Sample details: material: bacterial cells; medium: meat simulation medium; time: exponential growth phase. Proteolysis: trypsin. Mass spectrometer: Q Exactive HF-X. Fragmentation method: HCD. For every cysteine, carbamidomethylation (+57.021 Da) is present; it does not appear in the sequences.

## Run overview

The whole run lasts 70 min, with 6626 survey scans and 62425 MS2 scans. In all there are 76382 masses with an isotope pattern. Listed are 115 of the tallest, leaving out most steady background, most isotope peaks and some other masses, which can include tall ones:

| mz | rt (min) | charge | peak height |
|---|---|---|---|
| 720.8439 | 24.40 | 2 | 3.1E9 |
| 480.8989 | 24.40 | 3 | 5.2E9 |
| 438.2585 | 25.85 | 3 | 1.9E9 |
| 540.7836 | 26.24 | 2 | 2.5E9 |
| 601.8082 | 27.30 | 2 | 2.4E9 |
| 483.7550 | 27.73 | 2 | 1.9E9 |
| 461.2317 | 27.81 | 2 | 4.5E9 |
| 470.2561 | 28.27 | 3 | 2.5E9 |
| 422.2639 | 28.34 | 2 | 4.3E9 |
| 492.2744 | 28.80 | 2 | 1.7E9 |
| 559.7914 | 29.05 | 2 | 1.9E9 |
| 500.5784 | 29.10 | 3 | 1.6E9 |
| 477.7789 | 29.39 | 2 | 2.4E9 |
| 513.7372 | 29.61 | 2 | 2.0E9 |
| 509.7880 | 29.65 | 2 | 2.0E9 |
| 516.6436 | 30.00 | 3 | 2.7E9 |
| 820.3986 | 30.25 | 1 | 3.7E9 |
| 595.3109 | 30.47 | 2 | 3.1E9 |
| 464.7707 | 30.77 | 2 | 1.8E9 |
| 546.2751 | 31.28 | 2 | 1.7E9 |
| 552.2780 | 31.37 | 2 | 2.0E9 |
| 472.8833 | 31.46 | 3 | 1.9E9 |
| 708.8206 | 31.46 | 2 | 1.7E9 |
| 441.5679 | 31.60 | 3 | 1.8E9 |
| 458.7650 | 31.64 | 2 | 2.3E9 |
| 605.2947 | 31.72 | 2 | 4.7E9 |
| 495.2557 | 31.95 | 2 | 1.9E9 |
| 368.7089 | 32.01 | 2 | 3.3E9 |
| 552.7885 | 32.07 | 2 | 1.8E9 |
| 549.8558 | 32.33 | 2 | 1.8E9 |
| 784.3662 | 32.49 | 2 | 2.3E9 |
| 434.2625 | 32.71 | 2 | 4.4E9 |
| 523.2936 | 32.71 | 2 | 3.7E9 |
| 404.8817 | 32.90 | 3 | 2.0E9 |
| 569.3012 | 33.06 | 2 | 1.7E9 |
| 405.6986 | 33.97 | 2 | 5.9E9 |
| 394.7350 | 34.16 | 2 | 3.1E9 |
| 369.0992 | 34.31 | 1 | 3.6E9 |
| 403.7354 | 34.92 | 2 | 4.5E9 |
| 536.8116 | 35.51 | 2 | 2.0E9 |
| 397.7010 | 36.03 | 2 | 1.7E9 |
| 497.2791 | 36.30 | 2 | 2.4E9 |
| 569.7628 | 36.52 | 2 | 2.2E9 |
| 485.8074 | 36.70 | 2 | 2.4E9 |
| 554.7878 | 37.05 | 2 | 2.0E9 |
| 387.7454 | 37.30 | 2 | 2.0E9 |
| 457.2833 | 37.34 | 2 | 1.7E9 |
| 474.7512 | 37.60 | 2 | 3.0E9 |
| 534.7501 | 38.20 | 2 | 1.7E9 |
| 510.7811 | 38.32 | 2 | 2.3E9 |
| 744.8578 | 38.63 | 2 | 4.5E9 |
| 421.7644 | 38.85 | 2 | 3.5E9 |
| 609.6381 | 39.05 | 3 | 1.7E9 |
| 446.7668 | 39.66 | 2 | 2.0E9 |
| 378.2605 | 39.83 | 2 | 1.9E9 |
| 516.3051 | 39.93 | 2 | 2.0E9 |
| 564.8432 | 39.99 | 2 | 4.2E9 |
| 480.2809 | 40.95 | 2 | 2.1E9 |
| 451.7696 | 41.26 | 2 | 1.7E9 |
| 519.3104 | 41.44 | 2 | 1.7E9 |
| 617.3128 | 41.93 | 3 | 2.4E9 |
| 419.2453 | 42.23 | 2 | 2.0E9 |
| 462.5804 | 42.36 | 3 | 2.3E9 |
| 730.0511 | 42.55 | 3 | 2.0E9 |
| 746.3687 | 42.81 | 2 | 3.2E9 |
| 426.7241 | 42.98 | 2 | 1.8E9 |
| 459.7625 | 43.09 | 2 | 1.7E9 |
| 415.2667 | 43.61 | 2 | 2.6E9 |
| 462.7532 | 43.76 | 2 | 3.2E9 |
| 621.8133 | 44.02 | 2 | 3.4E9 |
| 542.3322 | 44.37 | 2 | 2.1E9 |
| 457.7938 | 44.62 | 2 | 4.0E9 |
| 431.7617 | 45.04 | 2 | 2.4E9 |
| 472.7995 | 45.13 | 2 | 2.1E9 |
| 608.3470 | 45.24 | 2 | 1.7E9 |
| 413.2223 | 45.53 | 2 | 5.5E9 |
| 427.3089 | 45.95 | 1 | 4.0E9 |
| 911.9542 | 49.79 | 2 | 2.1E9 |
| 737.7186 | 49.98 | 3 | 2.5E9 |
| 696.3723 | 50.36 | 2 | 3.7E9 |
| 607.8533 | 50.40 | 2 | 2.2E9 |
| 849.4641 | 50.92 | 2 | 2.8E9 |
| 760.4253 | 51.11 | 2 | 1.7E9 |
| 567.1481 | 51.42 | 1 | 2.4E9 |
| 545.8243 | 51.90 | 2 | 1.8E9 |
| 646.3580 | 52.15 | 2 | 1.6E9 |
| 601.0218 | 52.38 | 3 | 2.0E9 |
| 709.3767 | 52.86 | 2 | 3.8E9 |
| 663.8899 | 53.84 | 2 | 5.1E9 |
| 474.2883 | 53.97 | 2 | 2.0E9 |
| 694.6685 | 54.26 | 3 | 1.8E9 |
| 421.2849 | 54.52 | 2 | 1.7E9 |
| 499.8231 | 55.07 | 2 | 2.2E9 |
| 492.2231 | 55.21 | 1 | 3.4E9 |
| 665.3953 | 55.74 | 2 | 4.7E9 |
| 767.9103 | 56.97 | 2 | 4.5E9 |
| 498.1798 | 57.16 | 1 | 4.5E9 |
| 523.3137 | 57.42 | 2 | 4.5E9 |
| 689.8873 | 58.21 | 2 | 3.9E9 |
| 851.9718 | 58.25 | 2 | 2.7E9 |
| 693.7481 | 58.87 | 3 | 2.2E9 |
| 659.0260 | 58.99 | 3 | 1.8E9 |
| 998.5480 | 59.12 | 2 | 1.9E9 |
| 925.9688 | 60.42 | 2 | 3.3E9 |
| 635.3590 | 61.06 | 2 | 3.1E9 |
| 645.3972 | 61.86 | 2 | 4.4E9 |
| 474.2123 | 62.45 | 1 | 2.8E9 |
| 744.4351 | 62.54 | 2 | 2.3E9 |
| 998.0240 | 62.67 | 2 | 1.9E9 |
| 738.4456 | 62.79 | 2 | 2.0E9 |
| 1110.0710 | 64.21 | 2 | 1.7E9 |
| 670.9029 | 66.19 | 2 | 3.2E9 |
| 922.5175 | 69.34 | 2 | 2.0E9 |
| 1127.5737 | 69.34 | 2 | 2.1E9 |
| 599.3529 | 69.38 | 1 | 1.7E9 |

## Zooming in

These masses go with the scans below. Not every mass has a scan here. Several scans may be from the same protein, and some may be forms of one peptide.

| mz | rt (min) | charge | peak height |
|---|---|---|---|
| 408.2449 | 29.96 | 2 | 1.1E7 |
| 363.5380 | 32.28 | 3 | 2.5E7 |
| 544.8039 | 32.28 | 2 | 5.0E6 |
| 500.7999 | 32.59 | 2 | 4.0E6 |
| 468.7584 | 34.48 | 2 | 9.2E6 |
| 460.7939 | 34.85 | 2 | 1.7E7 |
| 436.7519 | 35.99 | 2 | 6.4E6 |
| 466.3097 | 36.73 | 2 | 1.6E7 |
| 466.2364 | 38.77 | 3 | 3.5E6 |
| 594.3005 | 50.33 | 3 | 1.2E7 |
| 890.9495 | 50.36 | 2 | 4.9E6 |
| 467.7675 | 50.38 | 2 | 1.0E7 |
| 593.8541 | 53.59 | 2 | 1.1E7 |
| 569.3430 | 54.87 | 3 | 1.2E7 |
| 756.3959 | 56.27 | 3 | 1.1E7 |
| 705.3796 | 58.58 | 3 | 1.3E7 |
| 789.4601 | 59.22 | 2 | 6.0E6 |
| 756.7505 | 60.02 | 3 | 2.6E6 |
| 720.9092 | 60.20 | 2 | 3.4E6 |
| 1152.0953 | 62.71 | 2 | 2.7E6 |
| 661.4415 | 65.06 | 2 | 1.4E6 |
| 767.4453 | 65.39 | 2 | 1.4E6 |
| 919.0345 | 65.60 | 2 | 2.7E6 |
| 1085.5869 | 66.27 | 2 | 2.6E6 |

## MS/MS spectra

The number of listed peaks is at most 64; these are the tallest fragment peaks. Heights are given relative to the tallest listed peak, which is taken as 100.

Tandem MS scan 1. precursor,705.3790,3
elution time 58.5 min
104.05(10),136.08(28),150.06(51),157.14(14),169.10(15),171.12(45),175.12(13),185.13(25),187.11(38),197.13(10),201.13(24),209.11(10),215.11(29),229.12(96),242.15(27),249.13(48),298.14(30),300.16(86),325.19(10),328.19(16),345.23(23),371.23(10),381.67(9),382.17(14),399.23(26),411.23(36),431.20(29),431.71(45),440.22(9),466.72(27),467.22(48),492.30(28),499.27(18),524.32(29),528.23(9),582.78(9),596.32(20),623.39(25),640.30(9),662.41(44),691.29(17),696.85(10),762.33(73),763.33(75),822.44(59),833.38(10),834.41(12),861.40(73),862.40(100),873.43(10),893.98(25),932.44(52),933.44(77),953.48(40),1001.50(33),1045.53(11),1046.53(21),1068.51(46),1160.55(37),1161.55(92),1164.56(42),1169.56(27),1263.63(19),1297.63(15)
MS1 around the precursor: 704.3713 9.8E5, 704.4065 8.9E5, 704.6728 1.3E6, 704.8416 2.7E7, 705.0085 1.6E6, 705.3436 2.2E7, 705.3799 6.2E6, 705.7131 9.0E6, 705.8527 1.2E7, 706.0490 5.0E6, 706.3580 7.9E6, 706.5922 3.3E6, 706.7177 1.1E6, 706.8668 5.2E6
Leading candidate: IDVPAELLVYGATCIHQSK
Estimated confidence: good, 90%
From: Peptidase U32 family protein (RAK27_03600, A0AAW9JR09)
Assigned peaks: y4 = 499.27; y7 = 873.43; y9 = 1001.50; y10 = 1164.56; y10²⁺ = 582.78; y11 = 1263.63; y16²⁺ = 893.98; y16³⁺ = 596.32; b2 = 229.12; b3 = 328.19; a2 = 201.13; imm(Y) = 136.08
Likely interfering peptide: LGATDMCGLFGLR, 2+, precursor 705.86. Ions: b2 = 171.12; y1 = 175.12; b3 = 242.15; y3 = 345.23; y4 = 492.30; y6 = 662.41; y7 = 822.44; y8 = 953.48; y9 = 1068.51; y10 = 1169.56; y12 = 1297.63

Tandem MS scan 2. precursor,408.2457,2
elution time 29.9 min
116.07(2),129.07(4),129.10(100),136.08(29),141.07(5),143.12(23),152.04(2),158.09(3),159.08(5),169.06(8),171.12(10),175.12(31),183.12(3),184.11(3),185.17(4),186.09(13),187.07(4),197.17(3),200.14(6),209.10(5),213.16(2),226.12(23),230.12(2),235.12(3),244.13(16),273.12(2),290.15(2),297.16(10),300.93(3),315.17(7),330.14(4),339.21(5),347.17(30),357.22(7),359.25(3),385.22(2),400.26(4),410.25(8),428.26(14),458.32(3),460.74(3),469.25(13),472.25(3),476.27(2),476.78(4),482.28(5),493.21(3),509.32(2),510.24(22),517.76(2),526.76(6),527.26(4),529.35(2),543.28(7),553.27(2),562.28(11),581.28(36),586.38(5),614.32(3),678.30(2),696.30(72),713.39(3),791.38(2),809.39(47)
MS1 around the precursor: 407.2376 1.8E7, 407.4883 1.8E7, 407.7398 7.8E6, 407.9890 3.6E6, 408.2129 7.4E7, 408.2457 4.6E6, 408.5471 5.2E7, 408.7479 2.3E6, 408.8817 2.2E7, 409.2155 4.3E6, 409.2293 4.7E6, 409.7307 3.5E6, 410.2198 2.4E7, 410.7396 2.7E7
Leading candidate: GATGAVLAR
Estimated confidence: good, 90%
From: Peptidase U32 family protein (RAK27_03600, A0AAW9JR09)
Assigned peaks: y1 = 175.12; y3 = 359.25; y4 = 458.32; y5 = 529.35; y6 = 586.38; b2 = 129.07; b3 = 230.12; y1-NH3 = 158.09
Likely interfering peptide: VADKIDAYGDR, 3+, precursor 408.21. Ions: b2 = 171.12; y2 = 290.15; y3 = 347.17; y4 = 510.24; y5 = 581.28; y6 = 696.30; b7 = 713.39; y7 = 809.39

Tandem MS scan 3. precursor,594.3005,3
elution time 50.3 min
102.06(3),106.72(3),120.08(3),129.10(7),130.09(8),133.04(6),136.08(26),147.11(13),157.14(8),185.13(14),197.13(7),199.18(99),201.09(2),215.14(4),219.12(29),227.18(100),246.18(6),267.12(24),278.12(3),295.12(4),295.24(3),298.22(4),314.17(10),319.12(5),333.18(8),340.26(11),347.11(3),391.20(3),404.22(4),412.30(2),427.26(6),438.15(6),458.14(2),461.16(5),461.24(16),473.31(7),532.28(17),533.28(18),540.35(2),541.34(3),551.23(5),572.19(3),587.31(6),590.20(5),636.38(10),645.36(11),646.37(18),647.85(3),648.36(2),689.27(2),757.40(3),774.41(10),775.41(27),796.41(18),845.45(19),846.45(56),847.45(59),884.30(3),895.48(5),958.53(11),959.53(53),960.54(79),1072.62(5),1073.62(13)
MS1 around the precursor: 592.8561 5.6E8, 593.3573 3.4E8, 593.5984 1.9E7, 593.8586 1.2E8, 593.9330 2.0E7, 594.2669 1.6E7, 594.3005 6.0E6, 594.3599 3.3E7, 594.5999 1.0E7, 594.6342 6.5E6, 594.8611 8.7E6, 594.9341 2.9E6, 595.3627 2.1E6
Leading candidate: ELDEGFFIKDPDEVK
Estimated confidence: good, 90%
From: Peptidase U32 family protein (RAK27_03600, A0AAW9JR09)
Assigned peaks: y1 = 147.11; y2 = 246.18; y5 = 587.31; y11²⁺ = 647.85; y1-NH3 = 130.09; a1 = 102.06; a2 = 215.14; imm(F) = 120.08

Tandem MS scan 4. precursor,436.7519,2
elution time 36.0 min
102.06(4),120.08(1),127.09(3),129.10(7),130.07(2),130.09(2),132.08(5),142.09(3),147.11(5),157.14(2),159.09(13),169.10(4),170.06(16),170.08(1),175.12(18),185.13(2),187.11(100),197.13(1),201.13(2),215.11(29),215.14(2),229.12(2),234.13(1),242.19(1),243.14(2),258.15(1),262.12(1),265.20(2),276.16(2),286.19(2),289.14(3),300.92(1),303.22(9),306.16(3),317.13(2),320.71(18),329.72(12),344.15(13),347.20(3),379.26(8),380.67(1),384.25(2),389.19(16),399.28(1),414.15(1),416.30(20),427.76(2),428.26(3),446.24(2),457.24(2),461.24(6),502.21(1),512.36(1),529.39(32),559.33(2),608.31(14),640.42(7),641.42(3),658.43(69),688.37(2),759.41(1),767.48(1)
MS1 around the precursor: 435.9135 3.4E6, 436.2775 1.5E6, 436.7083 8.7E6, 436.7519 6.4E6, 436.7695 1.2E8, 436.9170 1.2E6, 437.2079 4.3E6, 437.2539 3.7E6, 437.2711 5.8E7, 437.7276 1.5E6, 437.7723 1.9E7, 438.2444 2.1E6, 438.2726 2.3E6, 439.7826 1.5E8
Leading candidate: LAEIGVDR
Estimated confidence: good, 90%
From: Peptidase U32 family protein (RAK27_03600, A0AAW9JR09)
Assigned peaks: y1 = 175.12; y4 = 446.24; y5 = 559.33; y6 = 688.37; y7 = 759.41; b2 = 185.13; a2 = 157.14; imm(E) = 102.06

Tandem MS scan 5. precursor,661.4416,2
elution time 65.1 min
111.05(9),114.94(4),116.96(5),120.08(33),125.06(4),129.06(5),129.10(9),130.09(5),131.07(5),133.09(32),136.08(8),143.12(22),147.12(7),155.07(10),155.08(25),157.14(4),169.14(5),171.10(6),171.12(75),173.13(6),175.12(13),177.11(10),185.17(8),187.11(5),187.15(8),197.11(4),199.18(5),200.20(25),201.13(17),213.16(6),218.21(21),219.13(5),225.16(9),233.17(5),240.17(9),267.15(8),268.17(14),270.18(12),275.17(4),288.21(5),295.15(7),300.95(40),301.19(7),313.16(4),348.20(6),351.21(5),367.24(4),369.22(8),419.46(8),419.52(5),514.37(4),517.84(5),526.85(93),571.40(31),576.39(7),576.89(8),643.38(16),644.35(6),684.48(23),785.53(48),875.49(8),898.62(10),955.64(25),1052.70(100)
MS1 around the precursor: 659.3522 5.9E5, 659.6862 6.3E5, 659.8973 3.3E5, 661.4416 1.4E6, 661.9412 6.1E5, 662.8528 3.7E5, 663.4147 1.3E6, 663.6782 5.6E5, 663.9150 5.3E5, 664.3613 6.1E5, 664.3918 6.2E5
Leading candidate: AVVPGITLGLLLR
Estimated confidence: firm, 99%
From: APC family permease (RAK27_02415, A0AAW9JLT1)
Assigned peaks: y1 = 175.12; y2 = 288.21; y4 = 514.37; y5 = 571.40; y6 = 684.48; y7 = 785.53; y8 = 898.62; y9 = 955.64; y10 = 1052.70; y10²⁺ = 526.85; y11²⁺ = 576.39; b2 = 171.12; b3 = 270.18; b4 = 367.24; y10-H2O²⁺ = 517.84; a2 = 143.12; internal PG = 155.08; internal PGI = 268.17; internal PGIT = 369.22; y11²⁺ M+1 = 576.89

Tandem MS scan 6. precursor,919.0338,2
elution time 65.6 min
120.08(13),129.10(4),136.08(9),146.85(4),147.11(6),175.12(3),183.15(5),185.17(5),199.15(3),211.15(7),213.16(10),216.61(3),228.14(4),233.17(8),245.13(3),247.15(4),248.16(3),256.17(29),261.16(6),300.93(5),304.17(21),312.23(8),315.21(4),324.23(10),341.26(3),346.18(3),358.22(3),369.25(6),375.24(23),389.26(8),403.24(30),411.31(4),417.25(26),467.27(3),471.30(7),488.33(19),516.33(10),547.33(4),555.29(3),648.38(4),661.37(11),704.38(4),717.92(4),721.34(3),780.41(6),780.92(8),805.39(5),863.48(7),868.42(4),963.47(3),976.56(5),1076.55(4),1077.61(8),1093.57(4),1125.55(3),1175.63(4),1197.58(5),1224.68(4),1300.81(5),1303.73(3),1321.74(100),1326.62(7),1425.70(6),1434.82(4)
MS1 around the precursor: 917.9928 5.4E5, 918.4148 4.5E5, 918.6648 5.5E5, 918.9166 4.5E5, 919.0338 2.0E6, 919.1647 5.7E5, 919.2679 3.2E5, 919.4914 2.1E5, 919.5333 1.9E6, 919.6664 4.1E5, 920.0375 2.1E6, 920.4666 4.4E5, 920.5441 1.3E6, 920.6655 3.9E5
Leading candidate: VGVFIPFTLSQTGMLVK
Estimated confidence: firm, 99%
From: APC family permease (RAK27_02415, A0AAW9JLT1)
Assigned peaks: y1 = 147.11; y5 = 547.33; y6 = 648.38; y8 = 863.48; y9 = 976.56; y10 = 1077.61; y11 = 1224.68; y12 = 1321.74; y12²⁺ = 661.37; y13 = 1434.82; y13²⁺ = 717.92; b3 = 256.17; b4 = 403.24; b5 = 516.33; y3-H2O = 341.26; y12-H2O = 1303.73; a2 = 129.10; a4 = 375.24; a5 = 488.33; internal IP-CO = 183.15; internal LV-CO = 185.17; internal IP = 211.15; internal LV = 213.16; internal FI-CO = 233.17; internal PF = 245.13; internal VF = 247.15; internal FI = 261.16; internal GVF = 304.17; internal PFT = 346.18; internal FIP = 358.22; internal GVFI = 417.25; imm(F) = 120.08

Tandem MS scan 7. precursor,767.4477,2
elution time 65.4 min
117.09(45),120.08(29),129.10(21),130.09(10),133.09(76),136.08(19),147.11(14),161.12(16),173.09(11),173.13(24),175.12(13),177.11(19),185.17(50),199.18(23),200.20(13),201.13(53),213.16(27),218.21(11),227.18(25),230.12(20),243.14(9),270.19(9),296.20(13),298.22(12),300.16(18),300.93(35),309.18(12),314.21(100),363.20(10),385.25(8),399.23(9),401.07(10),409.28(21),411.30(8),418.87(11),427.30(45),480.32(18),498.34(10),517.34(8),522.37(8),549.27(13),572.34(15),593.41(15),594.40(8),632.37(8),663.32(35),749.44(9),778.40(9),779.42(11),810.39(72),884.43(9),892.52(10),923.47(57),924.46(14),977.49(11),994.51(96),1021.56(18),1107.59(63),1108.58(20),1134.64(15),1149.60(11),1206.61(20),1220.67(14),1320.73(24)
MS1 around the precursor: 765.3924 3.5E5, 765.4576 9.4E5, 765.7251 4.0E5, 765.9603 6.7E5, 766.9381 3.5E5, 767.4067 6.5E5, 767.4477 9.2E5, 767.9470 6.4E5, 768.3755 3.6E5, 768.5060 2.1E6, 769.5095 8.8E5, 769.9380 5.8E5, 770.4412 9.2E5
Leading candidate: SILLIALFNGETSR
Estimated confidence: firm, 99%
From: APC family permease (RAK27_02415, A0AAW9JLT1)
Assigned peaks: y1 = 175.12; y3 = 363.20; y5 = 549.27; y6 = 663.32; y7 = 810.39; y8 = 923.47; y9 = 994.51; y10 = 1107.59; y11 = 1220.67; b2 = 201.13; b3 = 314.21; b4 = 427.30; y9-NH3 = 977.49; b3-H2O = 296.20; b4-H2O = 409.28; b5-H2O = 522.37; b6-H2O = 593.41; a2 = 173.13; internal IL-CO = 199.18; internal IL = 227.18; internal LIA = 298.22; imm(F) = 120.08

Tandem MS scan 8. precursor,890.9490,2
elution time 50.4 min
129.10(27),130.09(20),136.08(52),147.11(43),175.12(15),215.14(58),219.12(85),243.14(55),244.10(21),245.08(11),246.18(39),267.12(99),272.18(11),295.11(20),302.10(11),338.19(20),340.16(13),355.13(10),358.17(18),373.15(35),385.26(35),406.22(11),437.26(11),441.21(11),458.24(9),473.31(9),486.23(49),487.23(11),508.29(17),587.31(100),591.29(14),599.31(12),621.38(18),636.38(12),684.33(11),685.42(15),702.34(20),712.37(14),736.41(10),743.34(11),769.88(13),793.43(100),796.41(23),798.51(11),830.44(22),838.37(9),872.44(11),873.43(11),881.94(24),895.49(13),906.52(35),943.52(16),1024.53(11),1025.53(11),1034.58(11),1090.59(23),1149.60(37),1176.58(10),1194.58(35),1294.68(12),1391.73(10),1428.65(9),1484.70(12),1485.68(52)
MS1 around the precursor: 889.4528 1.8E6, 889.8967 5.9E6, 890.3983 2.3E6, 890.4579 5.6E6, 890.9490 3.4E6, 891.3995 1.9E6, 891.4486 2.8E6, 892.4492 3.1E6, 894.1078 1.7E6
Same neutral mass as scan 3, at another charge and at about the same time. Recurring here: scan 3's y1, y2 and y5.
Leading candidate: ELDEGFFIKDPDEVK
Estimated confidence: firm, 99%
From: Peptidase U32 family protein (RAK27_03600, A0AAW9JR09)
Assigned peaks: y1 = 147.11; y2 = 246.18; y5 = 587.31; y6 = 702.34; y7 = 830.44; y8 = 943.52; y9 = 1090.59; y11 = 1294.68; y12²⁺ = 712.37; y13²⁺ = 769.88; b2 = 243.14; b3 = 358.17; b7 = 838.37; b10 = 1194.58; y1-H2O = 129.10; y1-NH3 = 130.09; y6-H2O = 684.33; b3-H2O = 340.16; b10-H2O = 1176.58; a2 = 215.14; prec-H2O²⁺ = 881.94; internal DEG = 302.10; internal PDEV = 441.21

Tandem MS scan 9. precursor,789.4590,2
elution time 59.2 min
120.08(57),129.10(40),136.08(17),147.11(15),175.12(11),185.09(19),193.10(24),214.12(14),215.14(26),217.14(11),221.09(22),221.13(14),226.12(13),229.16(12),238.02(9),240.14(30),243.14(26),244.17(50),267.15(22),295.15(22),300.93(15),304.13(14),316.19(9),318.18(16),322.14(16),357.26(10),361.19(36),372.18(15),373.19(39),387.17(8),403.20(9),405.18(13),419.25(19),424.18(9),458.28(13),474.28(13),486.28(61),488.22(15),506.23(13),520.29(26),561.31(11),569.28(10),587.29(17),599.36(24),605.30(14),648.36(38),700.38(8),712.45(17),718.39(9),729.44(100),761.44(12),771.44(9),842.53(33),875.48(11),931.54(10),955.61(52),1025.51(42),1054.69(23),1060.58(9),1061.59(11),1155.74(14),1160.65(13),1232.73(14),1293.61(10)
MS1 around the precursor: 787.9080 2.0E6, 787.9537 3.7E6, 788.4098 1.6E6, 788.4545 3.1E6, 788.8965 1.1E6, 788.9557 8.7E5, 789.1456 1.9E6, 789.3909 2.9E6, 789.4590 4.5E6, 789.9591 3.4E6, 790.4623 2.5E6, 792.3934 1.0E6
Leading candidate: GYTTTVLIPQFIPK
Estimated confidence: firm, 99%
From: APC family permease (RAK27_02415, A0AAW9JLT1)
Assigned peaks: y1 = 147.11; y2 = 244.17; y3 = 357.26; y6 = 729.44; y7 = 842.53; y8 = 955.61; y9 = 1054.69; y10 = 1155.74; b2 = 221.09; b3 = 322.14; y1-H2O = 129.10; b3-H2O = 304.13; b4-H2O = 405.18; b5-H2O = 506.23; b6-H2O = 605.30; b7-H2O = 718.39; a2 = 193.10; internal PQF = 373.19; internal IPQF = 486.28; imm(F) = 120.08; imm(Y) = 136.08

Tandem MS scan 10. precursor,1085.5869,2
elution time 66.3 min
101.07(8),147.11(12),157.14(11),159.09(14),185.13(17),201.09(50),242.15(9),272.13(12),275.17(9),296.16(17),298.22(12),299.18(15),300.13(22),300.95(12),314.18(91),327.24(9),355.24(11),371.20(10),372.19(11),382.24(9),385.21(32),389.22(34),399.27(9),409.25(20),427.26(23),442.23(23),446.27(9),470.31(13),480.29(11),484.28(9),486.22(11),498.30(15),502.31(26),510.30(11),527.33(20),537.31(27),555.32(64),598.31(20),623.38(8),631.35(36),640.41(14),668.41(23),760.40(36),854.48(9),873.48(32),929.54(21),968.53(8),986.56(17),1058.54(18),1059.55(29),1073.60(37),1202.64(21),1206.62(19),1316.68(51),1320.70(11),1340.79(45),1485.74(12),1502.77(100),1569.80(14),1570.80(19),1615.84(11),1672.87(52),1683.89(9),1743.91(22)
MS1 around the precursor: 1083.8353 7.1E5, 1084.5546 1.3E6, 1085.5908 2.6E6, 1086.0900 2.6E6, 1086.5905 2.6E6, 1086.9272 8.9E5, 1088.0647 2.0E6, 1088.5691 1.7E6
Leading candidate: EALLAGIWNESLLEELNQK
Estimated confidence: firm, 99%
From: Peptidase U32 family protein (RAK27_03600, A0AAW9JR09)
Assigned peaks: y1 = 147.11; y2 = 275.17; y3 = 389.22; y4 = 502.31; y5 = 631.35; y6 = 760.40; y7 = 873.48; y8 = 986.56; y9 = 1073.60; y10 = 1202.64; y11 = 1316.68; y12 = 1502.77; y13 = 1615.84; y14 = 1672.87; y15 = 1743.91; b2 = 201.09; b3 = 314.18; b4 = 427.26; b5 = 498.30; b6 = 555.32; b7 = 668.41; b9 = 968.53; y3-NH3 = 372.19; y12-NH3 = 1485.74; b3-H2O = 296.16; b4-H2O = 409.25; b5-H2O = 480.29; b6-H2O = 537.31; a4 = 399.27; a6 = 527.33; a7 = 640.41; internal AL-CO = 157.14; internal AL = 185.13; internal LAG = 242.15; internal ALL = 298.22; internal LLAG = 355.24; imm(Q) = 101.07; imm(W) = 159.09
Likely interfering peptide: NGQWISYLFPYSIPYYR, 2+, precursor 1084.05. Ions: b3 = 300.13; b4 = 486.22; y4 = 598.31; y8 = 1058.54; b10 = 1206.62; b13 = 1569.80

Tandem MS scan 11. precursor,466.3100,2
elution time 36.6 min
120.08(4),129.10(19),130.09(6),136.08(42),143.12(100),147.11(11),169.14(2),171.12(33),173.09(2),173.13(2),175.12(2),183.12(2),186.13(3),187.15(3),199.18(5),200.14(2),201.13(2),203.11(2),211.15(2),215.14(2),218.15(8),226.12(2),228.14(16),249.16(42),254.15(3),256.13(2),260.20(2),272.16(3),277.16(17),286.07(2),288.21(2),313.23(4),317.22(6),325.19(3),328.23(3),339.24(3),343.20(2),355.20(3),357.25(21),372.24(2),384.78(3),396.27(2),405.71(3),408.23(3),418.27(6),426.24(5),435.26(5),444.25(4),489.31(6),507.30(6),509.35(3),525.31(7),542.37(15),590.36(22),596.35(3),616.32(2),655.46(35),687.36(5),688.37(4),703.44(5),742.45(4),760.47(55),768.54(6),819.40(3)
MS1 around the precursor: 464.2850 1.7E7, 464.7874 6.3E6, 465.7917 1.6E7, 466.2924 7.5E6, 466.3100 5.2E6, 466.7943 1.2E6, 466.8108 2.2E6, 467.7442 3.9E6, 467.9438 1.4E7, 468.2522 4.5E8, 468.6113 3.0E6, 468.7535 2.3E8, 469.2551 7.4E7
Leading candidate: YLIGKPLK
Estimated confidence: firm, 99%
From: APC family permease (RAK27_02415, A0AAW9JLT1)
Assigned peaks: y1 = 147.11; y2 = 260.20; y3 = 357.25; y5 = 542.37; y6 = 655.46; y6²⁺ = 328.23; y7 = 768.54; y7²⁺ = 384.78; b2 = 277.16; y1-H2O = 129.10; y1-NH3 = 130.09; y3-H2O = 339.24; a2 = 249.16; internal IGKP = 396.27; imm(Y) = 136.08

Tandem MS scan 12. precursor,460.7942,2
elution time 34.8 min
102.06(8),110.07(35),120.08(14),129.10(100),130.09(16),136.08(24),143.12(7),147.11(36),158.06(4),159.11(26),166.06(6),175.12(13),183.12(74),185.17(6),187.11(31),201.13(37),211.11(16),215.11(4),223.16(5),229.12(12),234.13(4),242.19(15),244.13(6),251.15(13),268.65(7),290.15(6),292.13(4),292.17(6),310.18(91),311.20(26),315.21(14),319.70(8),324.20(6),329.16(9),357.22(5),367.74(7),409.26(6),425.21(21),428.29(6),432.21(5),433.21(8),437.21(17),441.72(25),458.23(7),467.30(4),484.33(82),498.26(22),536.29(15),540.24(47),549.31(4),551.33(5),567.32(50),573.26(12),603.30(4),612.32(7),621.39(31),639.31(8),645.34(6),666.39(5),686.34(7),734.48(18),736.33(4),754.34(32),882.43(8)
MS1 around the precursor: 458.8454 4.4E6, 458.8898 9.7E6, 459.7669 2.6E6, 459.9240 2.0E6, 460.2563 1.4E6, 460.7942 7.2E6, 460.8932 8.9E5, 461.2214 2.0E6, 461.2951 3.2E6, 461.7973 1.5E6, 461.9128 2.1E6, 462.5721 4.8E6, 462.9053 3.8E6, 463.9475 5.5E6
Leading candidate: SVIHPVLR
Estimated confidence: good, 95%
From: APC family permease (RAK27_02415, A0AAW9JLT1)
Assigned peaks: y1 = 175.12; y4 = 484.33; y5 = 621.39; y5²⁺ = 311.20; y6 = 734.48; y6²⁺ = 367.74; b2 = 187.11; y4-NH3 = 467.30; a2 = 159.11; imm(H) = 110.07

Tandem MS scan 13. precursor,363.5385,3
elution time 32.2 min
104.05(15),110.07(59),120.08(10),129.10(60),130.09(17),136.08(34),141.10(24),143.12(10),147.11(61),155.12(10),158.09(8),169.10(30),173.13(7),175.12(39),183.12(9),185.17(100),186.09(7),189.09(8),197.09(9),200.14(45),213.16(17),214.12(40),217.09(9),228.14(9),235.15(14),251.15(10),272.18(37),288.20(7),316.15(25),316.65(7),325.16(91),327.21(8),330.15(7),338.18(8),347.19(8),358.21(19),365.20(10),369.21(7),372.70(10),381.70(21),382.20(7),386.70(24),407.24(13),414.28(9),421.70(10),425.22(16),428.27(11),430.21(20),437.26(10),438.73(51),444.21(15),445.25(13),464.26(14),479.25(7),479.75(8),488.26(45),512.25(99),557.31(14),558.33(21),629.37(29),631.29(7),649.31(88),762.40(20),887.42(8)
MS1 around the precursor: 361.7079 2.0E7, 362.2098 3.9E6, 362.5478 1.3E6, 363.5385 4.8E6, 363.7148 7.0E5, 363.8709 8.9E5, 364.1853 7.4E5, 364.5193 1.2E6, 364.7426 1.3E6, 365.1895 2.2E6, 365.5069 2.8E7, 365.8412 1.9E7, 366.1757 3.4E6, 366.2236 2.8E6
Leading candidate: LVNLHSSYR
Estimated confidence: firm, 99%
From: APC family permease (RAK27_02415, A0AAW9JLT1)
Assigned peaks: y1 = 175.12; y2 = 338.18; y3 = 425.22; y4 = 512.25; y5 = 649.31; y5²⁺ = 325.16; y6 = 762.40; y6²⁺ = 381.70; y7²⁺ = 438.73; y8²⁺ = 488.26; b2 = 213.16; b3 = 327.21; y1-NH3 = 158.09; y5-H2O²⁺ = 316.15; y6-H2O²⁺ = 372.70; y7-NH3²⁺ = 430.21; y8-H2O²⁺ = 479.25; y8-NH3²⁺ = 479.75; a2 = 185.17; internal NL-CO = 200.14; internal VN = 214.12; internal NL = 228.14; internal LH = 251.15; internal NLH = 365.20; imm(H) = 110.07; imm(Y) = 136.08

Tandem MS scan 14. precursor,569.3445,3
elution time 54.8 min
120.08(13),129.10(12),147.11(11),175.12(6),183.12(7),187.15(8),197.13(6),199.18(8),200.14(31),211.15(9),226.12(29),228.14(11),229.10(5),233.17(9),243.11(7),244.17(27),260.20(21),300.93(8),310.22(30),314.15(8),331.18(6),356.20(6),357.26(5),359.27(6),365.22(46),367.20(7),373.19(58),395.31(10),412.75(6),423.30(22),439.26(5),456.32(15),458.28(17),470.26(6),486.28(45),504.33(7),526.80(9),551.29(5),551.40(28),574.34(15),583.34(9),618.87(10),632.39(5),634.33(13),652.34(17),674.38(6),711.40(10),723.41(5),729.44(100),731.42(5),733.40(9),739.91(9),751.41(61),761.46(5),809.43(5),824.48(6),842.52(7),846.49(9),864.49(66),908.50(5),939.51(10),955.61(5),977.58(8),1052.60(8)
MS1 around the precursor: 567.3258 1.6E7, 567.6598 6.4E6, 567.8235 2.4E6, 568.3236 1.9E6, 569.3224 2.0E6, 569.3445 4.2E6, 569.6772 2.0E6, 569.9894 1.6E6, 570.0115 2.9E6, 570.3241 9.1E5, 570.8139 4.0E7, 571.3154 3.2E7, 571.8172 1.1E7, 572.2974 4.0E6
Against scan 9, this peptide measures about 128.11 Da heavier. The peaks in common include that scan's y1, y2, y3, y6, y7 and y8.
Leading candidate: KGYTTTVLIPQFIPK
Estimated confidence: firm, 99%
From: APC family permease (RAK27_02415, A0AAW9JLT1)
Assigned peaks: y1 = 147.11; y2 = 244.17; y3 = 357.26; y4 = 504.33; y5 = 632.39; y6 = 729.44; y6²⁺ = 365.22; y7 = 842.52; y8 = 955.61; b5 = 551.29; b6 = 652.34; b7 = 751.41; b8 = 864.49; b9 = 977.58; y1-H2O = 129.10; b3-H2O = 331.18; b6-H2O = 634.33; b7-H2O = 733.40; b7-H2O²⁺ = 367.20; b8-H2O = 846.49; b13-NH3²⁺ = 723.41; internal IP = 211.15; internal PQ = 226.12; internal PQF = 373.19; internal VLIP = 423.30; internal IPQF = 486.28; imm(F) = 120.08

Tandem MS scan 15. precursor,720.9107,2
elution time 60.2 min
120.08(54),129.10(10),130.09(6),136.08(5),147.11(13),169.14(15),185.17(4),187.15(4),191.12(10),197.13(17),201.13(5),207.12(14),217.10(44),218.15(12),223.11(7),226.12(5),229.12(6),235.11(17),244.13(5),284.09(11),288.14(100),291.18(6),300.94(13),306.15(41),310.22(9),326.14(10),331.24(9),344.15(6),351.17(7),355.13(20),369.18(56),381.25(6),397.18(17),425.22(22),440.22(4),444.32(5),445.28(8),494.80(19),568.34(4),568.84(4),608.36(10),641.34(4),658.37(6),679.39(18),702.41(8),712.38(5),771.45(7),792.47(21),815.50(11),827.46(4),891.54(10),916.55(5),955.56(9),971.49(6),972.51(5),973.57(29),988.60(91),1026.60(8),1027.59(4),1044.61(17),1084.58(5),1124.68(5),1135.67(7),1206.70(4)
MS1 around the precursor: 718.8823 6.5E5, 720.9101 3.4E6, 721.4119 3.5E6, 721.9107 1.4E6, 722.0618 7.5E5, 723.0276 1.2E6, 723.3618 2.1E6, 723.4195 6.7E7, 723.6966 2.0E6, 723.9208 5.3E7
Leading candidate: FSAFPVLAYNLAK
Estimated confidence: firm, 99%
From: APC family permease (RAK27_02415, A0AAW9JLT1)
Assigned peaks: y1 = 147.11; y2 = 218.15; y3 = 331.24; y4 = 445.28; y6 = 679.39; y7 = 792.47; y8 = 891.54; y9 = 988.60; y9²⁺ = 494.80; y10 = 1135.67; y10²⁺ = 568.34; y11 = 1206.70; b2 = 235.11; b3 = 306.15; y1-H2O = 129.10; y1-NH3 = 130.09; y2-NH3 = 201.13; b2-H2O = 217.10; b3-H2O = 288.14; a2 = 207.12; internal PV-CO = 169.14; internal PV = 197.13; internal PVL = 310.22; internal PVLA = 381.25; internal PVLAYN = 658.37; imm(F) = 120.08; imm(Y) = 136.08; y10²⁺ M+1 = 568.84

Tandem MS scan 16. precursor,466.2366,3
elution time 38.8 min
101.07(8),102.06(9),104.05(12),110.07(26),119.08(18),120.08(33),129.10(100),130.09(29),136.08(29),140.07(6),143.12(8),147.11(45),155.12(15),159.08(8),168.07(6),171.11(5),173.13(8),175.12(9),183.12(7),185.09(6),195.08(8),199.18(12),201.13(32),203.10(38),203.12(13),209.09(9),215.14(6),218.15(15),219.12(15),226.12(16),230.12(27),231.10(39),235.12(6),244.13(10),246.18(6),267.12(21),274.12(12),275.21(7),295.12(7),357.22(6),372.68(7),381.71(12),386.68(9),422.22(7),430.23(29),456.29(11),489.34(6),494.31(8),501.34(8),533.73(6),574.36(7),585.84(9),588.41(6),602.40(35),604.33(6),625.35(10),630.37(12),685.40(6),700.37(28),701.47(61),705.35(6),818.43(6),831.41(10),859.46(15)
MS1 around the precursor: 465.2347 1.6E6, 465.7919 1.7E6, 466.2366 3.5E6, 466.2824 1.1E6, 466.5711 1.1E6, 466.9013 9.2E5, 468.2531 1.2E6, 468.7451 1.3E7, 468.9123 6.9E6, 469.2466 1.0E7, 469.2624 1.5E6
Leading candidate: DKYMPHMYLAK
Estimated confidence: good, 90%
Not ruled out: DKFM[Oxidation]PHMYLAK - speculative, 10%
More than one sequence is compatible with the scan.
From: APC family permease (RAK27_02415, A0AAW9JLT1)
Assigned peaks, assuming the first: y1 = 147.11; y2 = 218.15; y4 = 494.31; y5 = 625.35; y6²⁺ = 381.71; y7 = 859.46; y7²⁺ = 430.23; b2 = 244.13; b6²⁺ = 386.68; b8²⁺ = 533.73; y1-H2O = 129.10; y1-NH3 = 130.09; y2-NH3 = 201.13; b2-H2O = 226.12; imm(M) = 104.05; imm(H) = 110.07; imm(Y) = 136.08

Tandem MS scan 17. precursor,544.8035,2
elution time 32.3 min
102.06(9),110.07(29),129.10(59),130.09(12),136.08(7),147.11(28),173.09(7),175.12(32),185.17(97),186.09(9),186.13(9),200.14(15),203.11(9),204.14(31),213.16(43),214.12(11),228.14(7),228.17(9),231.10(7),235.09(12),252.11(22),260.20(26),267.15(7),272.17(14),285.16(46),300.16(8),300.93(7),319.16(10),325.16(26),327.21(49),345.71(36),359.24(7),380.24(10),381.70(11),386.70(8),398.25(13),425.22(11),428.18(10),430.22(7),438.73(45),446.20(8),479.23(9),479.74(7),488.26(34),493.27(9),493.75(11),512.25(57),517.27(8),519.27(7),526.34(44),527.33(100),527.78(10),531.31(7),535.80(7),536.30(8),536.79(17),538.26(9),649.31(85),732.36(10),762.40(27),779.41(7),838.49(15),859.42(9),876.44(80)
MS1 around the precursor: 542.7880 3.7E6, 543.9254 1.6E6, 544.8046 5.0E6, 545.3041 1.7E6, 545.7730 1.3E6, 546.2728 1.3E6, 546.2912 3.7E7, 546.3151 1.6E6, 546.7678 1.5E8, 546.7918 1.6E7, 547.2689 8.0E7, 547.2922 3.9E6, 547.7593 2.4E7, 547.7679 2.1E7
Same neutral mass as scan 13, in a different charge state and at about the same time. Shared peaks include that scan's y3, y4, y5, y5²⁺, y6, y6²⁺, y7²⁺ and y8²⁺.
Leading candidate: LVNLHSSYR
Estimated confidence: firm, 99%
From: APC family permease (RAK27_02415, A0AAW9JLT1)
Assigned peaks: y1 = 175.12; y3 = 425.22; y4 = 512.25; y5 = 649.31; y5²⁺ = 325.16; y6 = 762.40; y6²⁺ = 381.70; y7 = 876.44; y7²⁺ = 438.73; y8²⁺ = 488.26; b2 = 213.16; b3 = 327.21; y7-NH3 = 859.42; y7-NH3²⁺ = 430.22; y8-NH3²⁺ = 479.74; a2 = 185.17; prec-H2O²⁺ = 535.80; internal VN-CO = 186.13; internal NL-CO = 200.14; internal VN = 214.12; internal NL = 228.14; imm(H) = 110.07; imm(Y) = 136.08; prec-H2O²⁺ M+1 = 536.30

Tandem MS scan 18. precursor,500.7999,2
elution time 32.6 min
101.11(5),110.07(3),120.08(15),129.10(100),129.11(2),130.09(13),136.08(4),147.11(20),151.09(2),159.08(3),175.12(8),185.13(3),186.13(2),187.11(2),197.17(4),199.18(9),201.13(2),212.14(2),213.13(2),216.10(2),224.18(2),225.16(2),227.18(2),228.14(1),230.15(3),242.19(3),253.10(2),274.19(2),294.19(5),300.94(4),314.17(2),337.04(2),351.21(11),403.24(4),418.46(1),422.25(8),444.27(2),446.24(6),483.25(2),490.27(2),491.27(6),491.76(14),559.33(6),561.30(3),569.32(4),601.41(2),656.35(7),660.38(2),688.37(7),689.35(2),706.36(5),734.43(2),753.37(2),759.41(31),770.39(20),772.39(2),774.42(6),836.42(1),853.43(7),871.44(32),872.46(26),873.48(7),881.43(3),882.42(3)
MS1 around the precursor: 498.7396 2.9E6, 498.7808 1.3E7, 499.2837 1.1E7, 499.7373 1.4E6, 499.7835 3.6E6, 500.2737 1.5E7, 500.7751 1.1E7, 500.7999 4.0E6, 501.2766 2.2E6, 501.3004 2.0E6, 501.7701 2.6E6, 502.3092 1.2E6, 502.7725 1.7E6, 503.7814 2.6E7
Compared with scan 4, this peptide measures about 128.10 Da heavier. Shared peaks include scan 4's y1, y4, y5, y6 and y7.
Leading candidate: KLAEIGVDR
Estimated confidence: firm, 99%
From: Peptidase U32 family protein (RAK27_03600, A0AAW9JR09)
Assigned peaks: y1 = 175.12; y4 = 446.24; y5 = 559.33; y6 = 688.37; y7 = 759.41; b2 = 242.19; b2-H2O = 224.18; b2-NH3 = 225.16; b4-NH3²⁺ = 213.13; a1 = 101.11
Likely interfering peptide: KTNSFAGFK, 2+, precursor 500.27. Ions: y1 = 147.11; b2 = 230.15; y2 = 294.19; y3 = 351.21; y4 = 422.25; y5 = 569.32; y6 = 656.35; y7 = 770.39; b8 = 853.43; y8 = 871.44

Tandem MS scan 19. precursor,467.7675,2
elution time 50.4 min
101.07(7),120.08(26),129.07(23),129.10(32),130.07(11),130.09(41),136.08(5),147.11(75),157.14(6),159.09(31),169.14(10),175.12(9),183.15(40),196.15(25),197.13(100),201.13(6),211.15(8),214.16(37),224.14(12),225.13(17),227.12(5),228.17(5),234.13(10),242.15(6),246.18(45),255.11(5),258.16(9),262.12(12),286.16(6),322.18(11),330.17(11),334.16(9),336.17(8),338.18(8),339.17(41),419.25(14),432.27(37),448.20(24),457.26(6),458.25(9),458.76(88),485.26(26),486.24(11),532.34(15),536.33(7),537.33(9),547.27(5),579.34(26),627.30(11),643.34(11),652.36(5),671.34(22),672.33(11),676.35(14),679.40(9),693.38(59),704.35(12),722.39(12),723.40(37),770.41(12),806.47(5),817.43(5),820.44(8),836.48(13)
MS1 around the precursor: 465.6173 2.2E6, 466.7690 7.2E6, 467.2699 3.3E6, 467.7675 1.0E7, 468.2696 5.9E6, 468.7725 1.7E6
Leading candidate: QINFWVK
Estimated confidence: firm, 99%
From: Peptidase U32 family protein (RAK27_03600, A0AAW9JR09)
Assigned peaks: y1 = 147.11; y2 = 246.18; y3 = 432.27; y4 = 579.34; y5 = 693.38; y6 = 806.47; b2 = 242.15; y1-H2O = 129.10; y1-NH3 = 130.09; y2-H2O = 228.17; y5-NH3 = 676.35; b2-H2O = 224.14; b2-NH3 = 225.13; b3-H2O = 338.18; b3-NH3 = 339.17; b4-H2O = 485.26; b4-NH3 = 486.24; b5-H2O = 671.34; b6-H2O = 770.41; a1 = 101.07; a2 = 214.16; prec-H2O²⁺ = 458.76; internal NF-CO = 234.13; internal WV-CO = 258.16; internal NF = 262.12; internal WV = 286.16; internal FW = 334.16; internal NFW = 448.20; internal NFWV = 547.27; imm(F) = 120.08; imm(W) = 159.09

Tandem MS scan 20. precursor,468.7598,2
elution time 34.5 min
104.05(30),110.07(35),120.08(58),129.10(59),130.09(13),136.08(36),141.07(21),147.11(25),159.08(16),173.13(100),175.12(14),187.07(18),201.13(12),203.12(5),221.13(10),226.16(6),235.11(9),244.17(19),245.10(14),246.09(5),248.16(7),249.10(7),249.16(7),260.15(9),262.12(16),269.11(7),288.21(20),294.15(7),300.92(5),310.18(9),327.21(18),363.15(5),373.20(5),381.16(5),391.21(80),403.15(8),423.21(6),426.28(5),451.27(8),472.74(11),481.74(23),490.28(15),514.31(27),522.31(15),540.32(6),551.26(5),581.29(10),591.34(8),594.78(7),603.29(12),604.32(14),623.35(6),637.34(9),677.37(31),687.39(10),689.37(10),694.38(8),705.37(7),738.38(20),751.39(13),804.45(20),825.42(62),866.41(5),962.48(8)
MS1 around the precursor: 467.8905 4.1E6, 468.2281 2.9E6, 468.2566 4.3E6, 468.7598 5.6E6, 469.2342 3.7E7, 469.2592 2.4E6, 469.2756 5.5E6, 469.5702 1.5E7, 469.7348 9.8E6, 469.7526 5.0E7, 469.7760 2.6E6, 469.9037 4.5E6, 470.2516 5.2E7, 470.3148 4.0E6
Leading candidate: MKYPEIR
Estimated confidence: speculative, 35%
From: APC family permease (RAK27_02415, A0AAW9JLT1), if the peptide is right
Assigned peaks: y1 = 175.12; y2 = 288.21; y4 = 514.31; y5 = 677.37; b2 = 260.15; b3 = 423.21; imm(M) = 104.05; imm(Y) = 136.08
Likely interfering peptide: ADFNVPM[Oxidation]K, 2+, precursor 469.23. Ions: y1 = 147.11; b2 = 187.07; y2 = 294.15; y3 = 391.21; y4 = 490.28; y5 = 604.32; y6 = 751.39

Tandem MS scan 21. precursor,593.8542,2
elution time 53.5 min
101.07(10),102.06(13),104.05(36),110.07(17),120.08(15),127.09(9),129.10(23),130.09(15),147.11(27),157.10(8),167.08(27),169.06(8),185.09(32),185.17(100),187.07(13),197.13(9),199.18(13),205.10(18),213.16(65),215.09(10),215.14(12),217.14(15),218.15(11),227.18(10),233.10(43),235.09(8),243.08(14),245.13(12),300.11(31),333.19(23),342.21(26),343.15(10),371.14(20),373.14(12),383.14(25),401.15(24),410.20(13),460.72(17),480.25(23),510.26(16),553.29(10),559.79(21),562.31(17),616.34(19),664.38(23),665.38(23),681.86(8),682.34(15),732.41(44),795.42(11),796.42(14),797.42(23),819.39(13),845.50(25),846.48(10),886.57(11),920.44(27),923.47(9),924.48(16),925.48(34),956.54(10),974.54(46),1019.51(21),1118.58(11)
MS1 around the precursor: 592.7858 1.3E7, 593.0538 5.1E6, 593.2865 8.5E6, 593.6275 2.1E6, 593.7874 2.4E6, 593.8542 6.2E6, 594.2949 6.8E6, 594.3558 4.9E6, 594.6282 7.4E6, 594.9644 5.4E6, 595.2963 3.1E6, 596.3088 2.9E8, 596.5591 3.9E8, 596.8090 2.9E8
Leading candidate: LVEIGLTQWK
Estimated confidence: firm, 99%
From: Peptidase U32 family protein (RAK27_03600, A0AAW9JR09)
Assigned peaks: y1 = 147.11; y4 = 562.31; y6 = 732.41; y7 = 845.50; y8 = 974.54; b2 = 213.16; b3 = 342.21; y1-H2O = 129.10; y1-NH3 = 130.09; y8-H2O = 956.54; a2 = 185.17; imm(Q) = 101.07; imm(E) = 102.06
Likely interfering peptide: EGMTMIVVTHEMGFAK, 3+, precursor 594.30. Ions: b2 = 187.07; y2 = 218.15; y5 = 553.29; y7 = 819.39; y8 = 920.44; y9 = 1019.51; y10 = 1118.58

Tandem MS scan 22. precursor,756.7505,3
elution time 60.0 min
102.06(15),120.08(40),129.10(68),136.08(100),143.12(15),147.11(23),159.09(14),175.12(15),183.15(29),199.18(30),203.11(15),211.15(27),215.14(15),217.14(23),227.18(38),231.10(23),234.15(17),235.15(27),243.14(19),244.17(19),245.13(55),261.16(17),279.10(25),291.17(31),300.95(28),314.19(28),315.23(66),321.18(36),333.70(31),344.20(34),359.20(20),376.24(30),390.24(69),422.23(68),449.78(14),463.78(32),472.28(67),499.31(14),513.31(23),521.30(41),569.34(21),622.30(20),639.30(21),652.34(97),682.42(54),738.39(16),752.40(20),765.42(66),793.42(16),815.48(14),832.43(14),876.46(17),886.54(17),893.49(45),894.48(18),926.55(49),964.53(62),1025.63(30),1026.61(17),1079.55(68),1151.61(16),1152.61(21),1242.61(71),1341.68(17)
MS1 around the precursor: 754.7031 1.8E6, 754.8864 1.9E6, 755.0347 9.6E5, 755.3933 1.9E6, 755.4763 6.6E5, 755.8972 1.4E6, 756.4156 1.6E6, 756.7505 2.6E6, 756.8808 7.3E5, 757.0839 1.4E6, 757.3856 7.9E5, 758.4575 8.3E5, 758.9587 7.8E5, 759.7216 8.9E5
Leading candidate: TEKIPLPFVYDAQIMVTSSK with an M+1 precursor
Estimated confidence: firm, 99%
From: Peptidase U32 family protein (RAK27_03600, A0AAW9JR09)
Assigned peaks: y1 = 147.11; y2 = 234.15; y3 = 321.18; y4 = 422.23; y5 = 521.30; y6 = 652.34; y7 = 765.42; y8 = 893.49; y9 = 964.53; y10 = 1079.55; y11 = 1242.61; y12 = 1341.68; y14²⁺ = 793.42; b2 = 231.10; b3 = 359.20; b4 = 472.28; b5 = 569.34; b6 = 682.42; b7²⁺ = 390.24; b8 = 926.55; b8²⁺ = 463.78; b9²⁺ = 513.31; y1-H2O = 129.10; y8-NH3 = 876.46; a2 = 203.11; internal IP-CO = 183.15; internal IP = 211.15; internal PF-CO = 217.14; internal PF = 245.13; internal YD = 279.10; internal PFV = 344.20; internal PFVYD = 622.30; imm(E) = 102.06; imm(F) = 120.08; imm(Y) = 136.08

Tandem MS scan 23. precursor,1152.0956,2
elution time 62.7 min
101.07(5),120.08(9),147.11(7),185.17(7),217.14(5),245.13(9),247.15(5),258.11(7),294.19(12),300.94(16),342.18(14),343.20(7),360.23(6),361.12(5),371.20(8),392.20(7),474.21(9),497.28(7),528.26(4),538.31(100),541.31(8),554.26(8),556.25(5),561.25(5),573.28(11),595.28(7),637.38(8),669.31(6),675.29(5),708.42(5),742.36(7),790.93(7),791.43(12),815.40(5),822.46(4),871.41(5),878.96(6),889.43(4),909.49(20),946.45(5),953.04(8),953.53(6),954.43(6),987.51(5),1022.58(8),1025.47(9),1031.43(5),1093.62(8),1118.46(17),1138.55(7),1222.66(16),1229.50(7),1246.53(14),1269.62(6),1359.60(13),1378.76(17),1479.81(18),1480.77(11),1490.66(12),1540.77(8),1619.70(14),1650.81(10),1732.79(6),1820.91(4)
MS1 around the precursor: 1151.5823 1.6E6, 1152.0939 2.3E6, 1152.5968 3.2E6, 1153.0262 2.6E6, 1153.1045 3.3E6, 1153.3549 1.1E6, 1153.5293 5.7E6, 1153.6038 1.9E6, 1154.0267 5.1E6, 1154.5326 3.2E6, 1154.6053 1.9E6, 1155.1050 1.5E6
Leading candidate: AFSSGSSSLTGVEAISNAVPFFK
Estimated confidence: firm, 99%
From: APC family permease (RAK27_02415, A0AAW9JLT1)
Assigned peaks: y1 = 147.11; y2 = 294.19; y4 = 538.31; y5 = 637.38; y6 = 708.42; y7 = 822.46; y8 = 909.49; y9 = 1022.58; y10 = 1093.62; y11 = 1222.66; y13 = 1378.76; y14 = 1479.81; internal PFF = 392.20; imm(F) = 120.08

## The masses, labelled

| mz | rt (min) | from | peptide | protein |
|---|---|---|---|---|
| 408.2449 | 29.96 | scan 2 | GATGAVLAR | Peptidase U32 family protein (A0AAW9JR09) |
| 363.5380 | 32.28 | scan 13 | LVNLHSSYR | APC family permease (A0AAW9JLT1) |
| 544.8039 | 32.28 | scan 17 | LVNLHSSYR | APC family permease (A0AAW9JLT1) |
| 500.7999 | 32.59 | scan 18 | KLAEIGVDR | Peptidase U32 family protein (A0AAW9JR09) |
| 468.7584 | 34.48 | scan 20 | MKYPEIR (only a guess) | APC family permease (A0AAW9JLT1), if the peptide is right |
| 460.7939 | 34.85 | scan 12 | SVIHPVLR | APC family permease (A0AAW9JLT1) |
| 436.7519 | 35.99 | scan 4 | LAEIGVDR | Peptidase U32 family protein (A0AAW9JR09) |
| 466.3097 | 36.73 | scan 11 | YLIGKPLK | APC family permease (A0AAW9JLT1) |
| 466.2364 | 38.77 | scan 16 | DKYMPHMYLAK | APC family permease (A0AAW9JLT1) |
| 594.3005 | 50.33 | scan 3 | ELDEGFFIKDPDEVK | Peptidase U32 family protein (A0AAW9JR09) |
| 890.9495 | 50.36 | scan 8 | ELDEGFFIKDPDEVK | Peptidase U32 family protein (A0AAW9JR09) |
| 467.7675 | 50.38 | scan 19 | QINFWVK | Peptidase U32 family protein (A0AAW9JR09) |
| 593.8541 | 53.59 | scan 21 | LVEIGLTQWK | Peptidase U32 family protein (A0AAW9JR09) |
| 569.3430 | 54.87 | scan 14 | KGYTTTVLIPQFIPK | APC family permease (A0AAW9JLT1) |
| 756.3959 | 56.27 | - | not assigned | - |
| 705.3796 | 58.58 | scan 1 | IDVPAELLVYGATCIHQSK | Peptidase U32 family protein (A0AAW9JR09) |
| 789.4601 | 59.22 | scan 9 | GYTTTVLIPQFIPK | APC family permease (A0AAW9JLT1) |
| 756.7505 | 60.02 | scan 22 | TEKIPLPFVYDAQIMVTSSK with an M+1 precursor | Peptidase U32 family protein (A0AAW9JR09) |
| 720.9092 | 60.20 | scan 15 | FSAFPVLAYNLAK | APC family permease (A0AAW9JLT1) |
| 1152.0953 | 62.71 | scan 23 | AFSSGSSSLTGVEAISNAVPFFK | APC family permease (A0AAW9JLT1) |
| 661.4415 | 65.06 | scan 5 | AVVPGITLGLLLR | APC family permease (A0AAW9JLT1) |
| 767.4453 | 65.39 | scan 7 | SILLIALFNGETSR | APC family permease (A0AAW9JLT1) |
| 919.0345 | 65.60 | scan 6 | VGVFIPFTLSQTGMLVK | APC family permease (A0AAW9JLT1) |
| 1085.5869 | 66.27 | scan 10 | EALLAGIWNESLLEELNQK | Peptidase U32 family protein (A0AAW9JR09) |

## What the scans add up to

- Scans 1, 2, 3, 4, 8, 10, 18, 19, 21 and 22: 9 peptides of Peptidase U32 family protein (RAK27_03600, A0AAW9JR09). These scans cover residues 81-89, 103-129, 131-139, 153-171, 232-241, 264-282 and 292-306 of its 306 residues.
- Scans 5, 6, 7, 9, 11, 12, 13, 14, 15, 16, 17 and 23: 11 peptides of APC family permease (RAK27_02415, A0AAW9JLT1). These scans cover residues 8-15, 207-242, 318-341, 358-371, 378-394, 530-546 and 558-572 of its 608 residues. Scan 20 may belong here too.